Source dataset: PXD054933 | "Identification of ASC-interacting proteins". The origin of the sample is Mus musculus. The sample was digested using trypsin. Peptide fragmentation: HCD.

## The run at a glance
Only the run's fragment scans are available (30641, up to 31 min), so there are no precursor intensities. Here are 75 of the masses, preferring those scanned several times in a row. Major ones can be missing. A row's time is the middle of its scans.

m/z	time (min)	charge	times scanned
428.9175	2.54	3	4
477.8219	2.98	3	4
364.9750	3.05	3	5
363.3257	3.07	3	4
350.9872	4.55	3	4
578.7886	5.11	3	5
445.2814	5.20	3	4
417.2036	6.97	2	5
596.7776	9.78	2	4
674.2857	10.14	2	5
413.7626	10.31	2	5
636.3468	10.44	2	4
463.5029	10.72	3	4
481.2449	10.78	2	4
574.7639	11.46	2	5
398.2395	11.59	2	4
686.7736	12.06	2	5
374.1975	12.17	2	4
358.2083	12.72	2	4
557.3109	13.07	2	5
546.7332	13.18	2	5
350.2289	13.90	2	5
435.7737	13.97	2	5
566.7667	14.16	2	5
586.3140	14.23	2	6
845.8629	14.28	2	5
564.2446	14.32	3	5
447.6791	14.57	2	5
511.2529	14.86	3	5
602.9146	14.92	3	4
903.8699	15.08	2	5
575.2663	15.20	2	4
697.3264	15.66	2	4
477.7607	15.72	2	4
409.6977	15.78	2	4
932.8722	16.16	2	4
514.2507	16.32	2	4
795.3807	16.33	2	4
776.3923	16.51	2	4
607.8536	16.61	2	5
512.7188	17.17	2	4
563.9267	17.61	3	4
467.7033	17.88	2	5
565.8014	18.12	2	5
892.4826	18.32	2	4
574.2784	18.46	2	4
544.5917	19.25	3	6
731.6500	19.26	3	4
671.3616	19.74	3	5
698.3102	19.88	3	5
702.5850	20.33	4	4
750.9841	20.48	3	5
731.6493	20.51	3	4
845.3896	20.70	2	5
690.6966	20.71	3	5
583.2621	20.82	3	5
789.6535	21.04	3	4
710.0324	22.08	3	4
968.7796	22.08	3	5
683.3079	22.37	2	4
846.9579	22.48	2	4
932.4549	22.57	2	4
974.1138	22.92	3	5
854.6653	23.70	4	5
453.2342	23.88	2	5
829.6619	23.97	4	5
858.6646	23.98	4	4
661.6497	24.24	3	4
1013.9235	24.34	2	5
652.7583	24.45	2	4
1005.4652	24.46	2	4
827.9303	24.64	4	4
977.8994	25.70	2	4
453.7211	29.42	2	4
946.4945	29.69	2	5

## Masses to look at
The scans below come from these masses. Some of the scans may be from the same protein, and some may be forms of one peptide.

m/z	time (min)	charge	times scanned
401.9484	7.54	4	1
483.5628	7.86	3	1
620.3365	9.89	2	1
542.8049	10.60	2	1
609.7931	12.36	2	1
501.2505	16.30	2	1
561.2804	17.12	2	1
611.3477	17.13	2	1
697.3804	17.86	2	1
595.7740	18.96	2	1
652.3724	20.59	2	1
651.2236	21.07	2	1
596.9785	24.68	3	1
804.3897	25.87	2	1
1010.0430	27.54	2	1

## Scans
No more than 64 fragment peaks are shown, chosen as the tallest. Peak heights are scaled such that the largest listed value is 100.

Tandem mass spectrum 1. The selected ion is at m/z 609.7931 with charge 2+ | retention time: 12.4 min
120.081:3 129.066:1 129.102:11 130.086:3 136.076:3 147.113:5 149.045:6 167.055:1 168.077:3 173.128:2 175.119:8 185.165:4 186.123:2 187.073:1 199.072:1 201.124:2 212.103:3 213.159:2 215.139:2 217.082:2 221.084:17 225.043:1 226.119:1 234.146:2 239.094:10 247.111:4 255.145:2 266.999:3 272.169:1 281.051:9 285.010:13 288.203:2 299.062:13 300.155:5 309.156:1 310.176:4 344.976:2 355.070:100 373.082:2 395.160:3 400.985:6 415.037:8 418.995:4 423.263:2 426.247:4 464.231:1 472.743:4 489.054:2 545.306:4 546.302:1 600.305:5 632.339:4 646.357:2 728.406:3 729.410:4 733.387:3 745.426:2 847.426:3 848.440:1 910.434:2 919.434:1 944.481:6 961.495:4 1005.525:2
Annotated peaks: 175.12 = y1 +R; 288.20 = y2 +I; 545.31 = y5 +GAE; 646.36 = y6 +T; 733.39 = y7 +S; 847.43 = y8 +N; 944.48 = y9 +P; 472.74 = y9 2+; 464.23 = y9-NH3 2+; 247.11 = a2
Proposed sequence: LC[+58.0055]PNSTGAEIR, strong, 90%

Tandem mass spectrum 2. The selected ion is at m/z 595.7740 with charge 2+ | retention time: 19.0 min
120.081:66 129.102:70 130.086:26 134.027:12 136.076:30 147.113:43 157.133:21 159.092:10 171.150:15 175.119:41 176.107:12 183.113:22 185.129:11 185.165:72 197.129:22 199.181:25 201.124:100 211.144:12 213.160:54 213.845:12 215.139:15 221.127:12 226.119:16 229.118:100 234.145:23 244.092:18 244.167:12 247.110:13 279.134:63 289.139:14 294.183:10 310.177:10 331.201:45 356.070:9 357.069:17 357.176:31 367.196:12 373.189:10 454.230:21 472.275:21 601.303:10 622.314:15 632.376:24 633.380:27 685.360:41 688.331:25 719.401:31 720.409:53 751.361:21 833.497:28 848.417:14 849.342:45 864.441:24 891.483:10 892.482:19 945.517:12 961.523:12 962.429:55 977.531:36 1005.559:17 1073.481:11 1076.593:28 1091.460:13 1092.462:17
Annotated peaks: 147.11 = y1 +K; 310.18 = y2 +Y; 367.20 = y3 +G; 454.23 = y4 +S; 601.30 = y5 +F; 688.33 = y6 +S; 849.34 = y7 +C[+58.0055]; 962.43 = y8 +L; 1091.46 = y9 +E; 229.12 = b2 +VE; 129.10 = y1-H2O; 130.09 = y1-NH3; 201.12 = a2; 120.08 = immonium F; 136.08 = immonium Y; 1092.46 = y9 iso1
Proposed sequence: VELC[+58.0055]SFSGYK, strong, 90%

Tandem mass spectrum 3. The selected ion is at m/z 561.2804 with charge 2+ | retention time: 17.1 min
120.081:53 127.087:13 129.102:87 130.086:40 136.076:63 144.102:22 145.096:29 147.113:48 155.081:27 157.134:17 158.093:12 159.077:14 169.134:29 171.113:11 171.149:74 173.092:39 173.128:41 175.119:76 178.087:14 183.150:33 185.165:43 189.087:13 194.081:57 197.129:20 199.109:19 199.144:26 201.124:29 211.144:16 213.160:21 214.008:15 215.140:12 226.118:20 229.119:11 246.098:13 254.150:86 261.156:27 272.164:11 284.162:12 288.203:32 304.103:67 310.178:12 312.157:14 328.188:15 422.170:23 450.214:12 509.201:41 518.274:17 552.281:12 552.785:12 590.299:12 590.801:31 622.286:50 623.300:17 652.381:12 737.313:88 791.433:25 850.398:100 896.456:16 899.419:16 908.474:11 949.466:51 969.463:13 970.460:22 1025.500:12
Annotated peaks: 147.11 = y1 +K; 261.16 = y2 +N; 422.17 = y3 +C[+58.0055]; 509.20 = y4 +S; 622.29 = y5 +L; 737.31 = y6 +D; 850.40 = y7 +L; 949.47 = y8 +V; 173.09 = b2 +AT; 129.10 = y1-H2O; 130.09 = y1-NH3; 155.08 = b2-H2O; 254.15 = b3-H2O; 145.10 = a2; 328.19 = VLD internal
Proposed sequence: ATVLDLSC[+58.0055]NK, strong, 90%

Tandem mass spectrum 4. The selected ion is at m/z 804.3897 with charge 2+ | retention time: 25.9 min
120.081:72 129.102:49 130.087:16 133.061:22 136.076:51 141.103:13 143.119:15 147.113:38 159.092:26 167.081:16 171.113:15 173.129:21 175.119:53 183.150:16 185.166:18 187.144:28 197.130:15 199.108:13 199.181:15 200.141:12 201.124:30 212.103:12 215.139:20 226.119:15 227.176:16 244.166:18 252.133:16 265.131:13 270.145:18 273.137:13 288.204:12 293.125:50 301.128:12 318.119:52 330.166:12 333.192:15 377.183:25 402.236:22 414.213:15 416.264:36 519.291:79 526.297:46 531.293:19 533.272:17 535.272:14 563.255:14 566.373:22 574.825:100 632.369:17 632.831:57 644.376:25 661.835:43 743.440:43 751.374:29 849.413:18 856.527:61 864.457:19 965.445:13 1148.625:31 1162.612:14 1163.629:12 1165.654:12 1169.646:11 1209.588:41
Annotated peaks: no ion series assigned
Proposed sequence: no reliable match

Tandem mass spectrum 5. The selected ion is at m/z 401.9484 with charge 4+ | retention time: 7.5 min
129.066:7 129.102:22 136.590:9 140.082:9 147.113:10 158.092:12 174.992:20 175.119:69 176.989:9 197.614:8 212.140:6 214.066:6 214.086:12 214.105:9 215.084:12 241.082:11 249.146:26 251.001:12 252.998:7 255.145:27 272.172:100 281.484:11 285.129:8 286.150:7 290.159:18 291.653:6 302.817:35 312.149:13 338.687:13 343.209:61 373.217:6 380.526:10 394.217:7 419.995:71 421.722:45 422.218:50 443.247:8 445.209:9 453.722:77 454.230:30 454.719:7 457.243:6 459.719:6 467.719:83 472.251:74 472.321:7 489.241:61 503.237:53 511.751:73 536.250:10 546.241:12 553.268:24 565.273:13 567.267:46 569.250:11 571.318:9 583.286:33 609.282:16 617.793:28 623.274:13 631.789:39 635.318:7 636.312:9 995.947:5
Annotated peaks: 175.12 = y1 +R; 272.17 = y2 +P; 136.59 = y2 2+; 343.21 = y3 +A; 472.25 = y4 +E; 286.15 = b2 +RE; 290.16 = b4 2+ +HR; 338.69 = b5 2+ +P; 467.72 = b7 2+ +PC[+58.0055]; 312.15 = b7 3+; 503.24 = b8 2+ +A; 567.27 = b9 2+ +Q; 631.79 = b10 2+ +E; 445.21 = b11 3+ +A; 158.09 = y1-NH3; 255.15 = y2-NH3; 583.29 = y5-NH3; 291.65 = y5-H2O 2+; 623.27 = b10-NH3 2+
Proposed sequence: REHRPPC[+58.0055]AQEAPR, strong, 90%

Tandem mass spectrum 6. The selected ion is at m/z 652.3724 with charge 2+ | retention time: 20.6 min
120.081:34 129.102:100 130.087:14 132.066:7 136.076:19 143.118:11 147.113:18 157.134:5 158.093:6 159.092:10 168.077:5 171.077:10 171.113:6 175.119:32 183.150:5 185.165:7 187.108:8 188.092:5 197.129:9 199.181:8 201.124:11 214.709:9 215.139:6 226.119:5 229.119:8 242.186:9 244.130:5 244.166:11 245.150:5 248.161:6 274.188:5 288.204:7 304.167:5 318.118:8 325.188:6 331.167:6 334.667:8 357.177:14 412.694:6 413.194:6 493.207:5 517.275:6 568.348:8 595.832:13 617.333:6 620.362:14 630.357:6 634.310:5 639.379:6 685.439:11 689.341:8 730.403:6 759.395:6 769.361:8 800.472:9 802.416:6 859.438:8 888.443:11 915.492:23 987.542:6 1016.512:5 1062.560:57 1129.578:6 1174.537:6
Annotated peaks: 175.12 = y1 +R; 288.20 = y2 +I; 685.44 = y6; 800.47 = y7 +D; 915.49 = y8 +D; 1062.56 = y9 +F; 595.83 = y10 2+ +K; 242.19 = b2 +IK; 158.09 = y1-NH3; 120.08 = immonium F
Proposed sequence: IKFDDVVQAIR, very strong, 99%

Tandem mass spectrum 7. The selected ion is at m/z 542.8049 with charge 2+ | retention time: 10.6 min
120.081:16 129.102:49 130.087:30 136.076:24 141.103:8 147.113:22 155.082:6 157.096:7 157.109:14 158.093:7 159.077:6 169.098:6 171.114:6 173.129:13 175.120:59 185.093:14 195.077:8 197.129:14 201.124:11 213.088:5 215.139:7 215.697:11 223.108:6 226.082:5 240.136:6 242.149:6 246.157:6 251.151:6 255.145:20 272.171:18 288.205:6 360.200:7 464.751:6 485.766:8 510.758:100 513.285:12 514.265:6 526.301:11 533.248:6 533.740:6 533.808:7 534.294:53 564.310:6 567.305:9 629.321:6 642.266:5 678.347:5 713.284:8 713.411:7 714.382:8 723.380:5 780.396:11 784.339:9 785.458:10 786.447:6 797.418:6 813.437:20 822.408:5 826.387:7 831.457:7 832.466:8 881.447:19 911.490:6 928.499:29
Annotated peaks: 175.12 = y1 +R; 272.17 = y2 +P; 831.46 = y7; 928.50 = y8 +P; 464.75 = y8 2+; 567.31 = b5; 714.38 = b6 +F; 813.44 = b7 +V; 157.11 = y1-H2O; 158.09 = y1-NH3; 255.15 = y2-NH3; 911.49 = y8-NH3; 533.81 = prec-H2O 2+; 534.29 = prec-NH3 2+; 120.08 = immonium F; 832.47 = y7 iso1
Proposed sequence: RPANQFVPR, strong, 85%

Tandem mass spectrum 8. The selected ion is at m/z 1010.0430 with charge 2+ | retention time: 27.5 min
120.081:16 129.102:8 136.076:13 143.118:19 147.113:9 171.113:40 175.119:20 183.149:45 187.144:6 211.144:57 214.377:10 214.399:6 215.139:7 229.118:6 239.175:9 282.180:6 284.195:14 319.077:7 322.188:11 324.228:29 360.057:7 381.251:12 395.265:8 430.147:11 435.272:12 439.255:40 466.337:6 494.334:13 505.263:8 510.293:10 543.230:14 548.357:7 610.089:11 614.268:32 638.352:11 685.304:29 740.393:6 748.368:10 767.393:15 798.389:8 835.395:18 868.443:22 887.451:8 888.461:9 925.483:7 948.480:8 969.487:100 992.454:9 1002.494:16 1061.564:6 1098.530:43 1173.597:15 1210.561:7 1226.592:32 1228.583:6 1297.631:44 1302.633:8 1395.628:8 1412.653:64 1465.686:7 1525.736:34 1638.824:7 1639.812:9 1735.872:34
Annotated peaks: 175.12 = y1 +R; 322.19 = y2 +F; 435.27 = y3 +L; 548.36 = y4 +L; 969.49 = y7 +PC[+58.0055]Y; 1098.53 = y8 +E; 1226.59 = y9 +Q; 1297.63 = y10 +A; 1412.65 = y11 +D; 1525.74 = y12 +L; 1638.82 = y13 +L; 1735.87 = y14 +P; 868.44 = y14 2+; 171.11 = b2 +AV; 284.20 = b3 +L; 381.25 = b4 +P; 494.33 = b5 +L; 1395.63 = y11-NH3; 143.12 = a2; 466.34 = a5; 183.15 = LP-CO internal; 211.14 = LP internal; 229.12 = LD internal; 324.23 = LPL internal; 439.26 = PLLD internal; 510.29 = PLLDA internal; 638.35 = PLLDAQ internal; 120.08 = immonium F; 136.08 = immonium Y
Proposed sequence: AVLPLLDAQEPC[+58.0055]YLLFR, strong, 90%

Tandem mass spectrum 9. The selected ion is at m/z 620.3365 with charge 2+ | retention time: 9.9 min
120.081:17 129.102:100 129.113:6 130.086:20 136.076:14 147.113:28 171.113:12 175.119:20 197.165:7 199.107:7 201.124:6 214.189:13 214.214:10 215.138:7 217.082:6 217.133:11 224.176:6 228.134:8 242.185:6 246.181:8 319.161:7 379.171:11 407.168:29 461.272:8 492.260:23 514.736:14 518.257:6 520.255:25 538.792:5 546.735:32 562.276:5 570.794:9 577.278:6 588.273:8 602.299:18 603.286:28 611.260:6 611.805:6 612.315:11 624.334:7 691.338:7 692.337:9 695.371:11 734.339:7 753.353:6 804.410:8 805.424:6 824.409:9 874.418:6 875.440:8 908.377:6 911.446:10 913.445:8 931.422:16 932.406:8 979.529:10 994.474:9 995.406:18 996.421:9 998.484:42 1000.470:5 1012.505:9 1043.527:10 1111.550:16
Annotated peaks: 147.11 = y1 +K; 246.18 = y2 +V; 461.27 = y4 +SQ; 624.33 = y5 +Y; 695.37 = y6 +A; 824.41 = y7 +E; 911.45 = y8 +S; 998.48 = y9 +S; 1111.55 = y10 +L; 242.19 = b2 +KL; 994.47 = b9; 129.10 = y1-H2O; 130.09 = y1-NH3; 224.18 = b2-H2O; 214.19 = a2; 136.08 = immonium Y
Proposed sequence: KLSSEAYSQVK, strong, 90%

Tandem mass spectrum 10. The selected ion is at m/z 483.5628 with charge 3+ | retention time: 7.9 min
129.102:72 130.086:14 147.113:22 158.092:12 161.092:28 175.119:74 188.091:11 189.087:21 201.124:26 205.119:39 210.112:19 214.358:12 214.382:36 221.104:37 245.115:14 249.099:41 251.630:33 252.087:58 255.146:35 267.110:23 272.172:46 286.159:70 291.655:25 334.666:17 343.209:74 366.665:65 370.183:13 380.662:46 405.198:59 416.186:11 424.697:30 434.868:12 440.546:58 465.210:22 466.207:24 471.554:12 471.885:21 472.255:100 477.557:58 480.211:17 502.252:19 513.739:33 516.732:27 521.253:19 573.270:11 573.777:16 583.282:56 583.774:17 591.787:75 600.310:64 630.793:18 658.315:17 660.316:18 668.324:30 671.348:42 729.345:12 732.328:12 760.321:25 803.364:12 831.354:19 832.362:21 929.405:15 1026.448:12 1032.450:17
Compared with scan 5, this peptide measures about 156.10 Da lighter. Recurring here: that scan's y1, y2, y3 and y4.
Annotated peaks: 175.12 = y1 +R; 272.17 = y2 +P; 343.21 = y3 +A; 472.26 = y4 +E; 600.31 = y5 +Q; 671.35 = y6 +A; 832.36 = y7 +C[+58.0055]; 929.41 = y8 +P; 465.21 = y8 2+; 513.74 = y9 2+ +P; 591.79 = y10 2+ +R; 660.32 = y11 2+ +H; 440.55 = y11 3+; 267.11 = b2 +EH; 158.09 = y1-NH3; 255.15 = y2-NH3; 583.28 = y5-NH3; 291.66 = y5-H2O 2+; 249.10 = b2-H2O; 405.20 = b3-H2O; 502.25 = b4-H2O; 251.63 = b4-H2O 2+; 760.32 = b6-H2O; 380.66 = b6-H2O 2+; 831.35 = b7-H2O; 416.19 = b7-H2O 2+; 480.21 = b8-H2O 2+; 477.56 = prec-H2O 3+
Proposed sequence: EHRPPC[+58.0055]AQEAPR, strong, 90%

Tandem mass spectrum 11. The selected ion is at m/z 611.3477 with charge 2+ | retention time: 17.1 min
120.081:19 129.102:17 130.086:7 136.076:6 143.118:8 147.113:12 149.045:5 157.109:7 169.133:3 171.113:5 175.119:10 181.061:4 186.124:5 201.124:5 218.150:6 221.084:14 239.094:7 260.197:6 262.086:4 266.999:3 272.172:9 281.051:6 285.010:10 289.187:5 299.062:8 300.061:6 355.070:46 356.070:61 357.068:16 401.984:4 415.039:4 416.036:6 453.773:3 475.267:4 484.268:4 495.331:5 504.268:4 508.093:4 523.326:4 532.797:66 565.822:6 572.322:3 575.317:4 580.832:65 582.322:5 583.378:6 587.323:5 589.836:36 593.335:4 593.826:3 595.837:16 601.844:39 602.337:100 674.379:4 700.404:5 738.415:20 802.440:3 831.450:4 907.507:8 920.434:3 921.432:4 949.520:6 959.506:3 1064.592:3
Annotated peaks: no ion series assigned
Proposed sequence: unassigned

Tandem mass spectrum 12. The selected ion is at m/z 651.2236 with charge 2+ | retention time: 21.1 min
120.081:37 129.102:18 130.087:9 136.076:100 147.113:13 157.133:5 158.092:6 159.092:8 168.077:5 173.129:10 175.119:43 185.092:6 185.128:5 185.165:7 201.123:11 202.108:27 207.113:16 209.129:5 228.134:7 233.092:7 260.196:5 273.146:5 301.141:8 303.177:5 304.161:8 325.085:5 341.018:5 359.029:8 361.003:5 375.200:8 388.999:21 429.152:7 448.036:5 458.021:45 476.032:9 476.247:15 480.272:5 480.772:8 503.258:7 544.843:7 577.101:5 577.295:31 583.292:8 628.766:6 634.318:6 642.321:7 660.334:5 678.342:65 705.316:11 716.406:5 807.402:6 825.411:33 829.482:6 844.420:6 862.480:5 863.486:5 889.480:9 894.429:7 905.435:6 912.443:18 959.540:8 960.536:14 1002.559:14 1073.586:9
Annotated peaks: no ion series assigned
Proposed sequence: none found

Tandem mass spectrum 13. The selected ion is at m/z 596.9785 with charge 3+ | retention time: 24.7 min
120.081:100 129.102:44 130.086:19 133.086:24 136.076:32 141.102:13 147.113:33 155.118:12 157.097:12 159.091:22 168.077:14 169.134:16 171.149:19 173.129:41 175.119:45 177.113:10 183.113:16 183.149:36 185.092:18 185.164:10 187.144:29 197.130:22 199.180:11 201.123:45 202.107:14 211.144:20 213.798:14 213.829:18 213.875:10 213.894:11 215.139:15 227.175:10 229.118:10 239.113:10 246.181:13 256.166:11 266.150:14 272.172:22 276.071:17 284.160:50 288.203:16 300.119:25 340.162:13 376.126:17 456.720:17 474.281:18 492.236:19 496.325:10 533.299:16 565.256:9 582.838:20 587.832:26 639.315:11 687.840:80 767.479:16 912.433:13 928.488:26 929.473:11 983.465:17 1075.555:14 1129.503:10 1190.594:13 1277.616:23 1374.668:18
Annotated peaks: 147.11 = y1 +K; 246.18 = y2 +V; 496.33 = y4 +HL; 767.48 = y7 +GLT; 928.49 = y8 +C[+58.0055]; 1075.56 = y9 +F; 1190.59 = y10 +D; 1277.62 = y11 +S; 639.32 = y11 2+; 1374.67 = y12 +P; 687.84 = y12 2+; 201.12 = b2 +LS; 129.10 = y1-H2O; 130.09 = y1-NH3; 183.11 = b2-H2O; 284.16 = b3-H2O; 173.13 = a2; 300.12 = PSD internal; 120.08 = immonium F
Proposed sequence: LSTLPSDFC[+58.0055]GLTHLVK, strong, 90%

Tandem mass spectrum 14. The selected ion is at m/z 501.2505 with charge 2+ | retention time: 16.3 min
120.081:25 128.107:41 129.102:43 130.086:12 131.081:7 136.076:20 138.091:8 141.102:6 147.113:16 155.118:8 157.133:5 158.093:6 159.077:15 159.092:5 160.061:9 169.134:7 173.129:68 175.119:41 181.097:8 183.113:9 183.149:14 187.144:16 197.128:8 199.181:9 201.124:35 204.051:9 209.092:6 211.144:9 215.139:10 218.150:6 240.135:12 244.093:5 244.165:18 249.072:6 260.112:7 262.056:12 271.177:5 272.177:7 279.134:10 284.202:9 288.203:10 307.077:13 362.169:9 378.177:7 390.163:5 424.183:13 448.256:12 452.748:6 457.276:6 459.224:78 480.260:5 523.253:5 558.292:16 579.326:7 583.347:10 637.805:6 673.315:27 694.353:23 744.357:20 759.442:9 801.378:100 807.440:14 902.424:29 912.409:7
Annotated peaks: no ion series assigned
Proposed sequence: none found

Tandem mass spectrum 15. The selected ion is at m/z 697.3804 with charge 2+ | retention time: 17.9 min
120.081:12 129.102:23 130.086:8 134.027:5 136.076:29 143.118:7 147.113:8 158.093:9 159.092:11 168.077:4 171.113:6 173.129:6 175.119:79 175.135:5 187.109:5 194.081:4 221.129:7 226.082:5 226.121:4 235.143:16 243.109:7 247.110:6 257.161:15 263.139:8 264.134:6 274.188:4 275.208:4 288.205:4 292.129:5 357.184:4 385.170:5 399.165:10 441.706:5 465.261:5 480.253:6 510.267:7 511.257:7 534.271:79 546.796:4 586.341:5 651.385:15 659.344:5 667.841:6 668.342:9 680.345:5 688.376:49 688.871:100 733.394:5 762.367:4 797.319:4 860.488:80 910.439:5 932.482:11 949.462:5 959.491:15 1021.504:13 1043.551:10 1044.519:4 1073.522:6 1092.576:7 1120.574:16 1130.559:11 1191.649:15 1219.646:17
Annotated peaks: 175.12 = y1 +R; 274.19 = y2 +V; 534.27 = y4 +C[+58.0055]V; 932.48 = y8; 292.13 = b2 +QY; 860.49 = b7; 1021.50 = b8 +C[+58.0055]; 511.26 = b8 2+; 1120.57 = b9 +V; 1219.65 = b10 +V; 158.09 = y1-NH3; 257.16 = y2-NH3; 264.13 = a2; 1092.58 = a9; 1191.65 = a10; 688.38 = prec-H2O 2+; 688.87 = prec-NH3 2+; 143.12 = GI-CO internal; 171.11 = GI internal; 136.08 = immonium Y
Proposed sequence: QYK[+42.0470]GIIDC[+58.0055]VVR, weak, 40%

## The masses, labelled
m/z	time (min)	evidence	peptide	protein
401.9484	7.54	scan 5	REHRPPC[+58.0055]AQEAPR	Sqstm1
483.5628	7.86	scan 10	EHRPPC[+58.0055]AQEAPR	Sqstm1
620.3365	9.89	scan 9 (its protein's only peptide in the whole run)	KLSSEAYSQVK	Nsun2 (rests on one peptide)
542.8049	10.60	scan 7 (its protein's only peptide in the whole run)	RPANQFVPR	Csnk2b (rests on one peptide)
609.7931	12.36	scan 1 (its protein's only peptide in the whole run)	LC[+58.0055]PNSTGAEIR	Psmc2 (rests on one peptide)
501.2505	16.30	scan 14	unlabelled	-
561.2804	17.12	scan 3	ATVLDLSC[+58.0055]NK	Lrrc59
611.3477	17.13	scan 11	unlabelled	-
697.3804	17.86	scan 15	QYK[+42.0470]GIIDC[+58.0055]VVR (only a guess)	Slc25a5 (or a close relative), if the peptide is right
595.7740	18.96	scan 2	VELC[+58.0055]SFSGYK	Rpl24
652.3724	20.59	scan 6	IKFDDVVQAIR	Plcg2
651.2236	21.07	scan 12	unlabelled	-
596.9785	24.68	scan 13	LSTLPSDFC[+58.0055]GLTHLVK	Lrrc59
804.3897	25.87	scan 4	unlabelled	-
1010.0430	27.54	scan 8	AVLPLLDAQEPC[+58.0055]YLLFR	Twf2

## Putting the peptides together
- Scans 3 and 13: 2 peptides of Leucine-rich repeat-containing protein 59 (Lrrc59, Q922Q8). These scans cover residues 41-66 of its 307 residues.
- Scans 5 and 10: 2 peptides of Sequestosome-1 (Sqstm1, Q64337). These scans cover residues 107-119 of its 442 residues.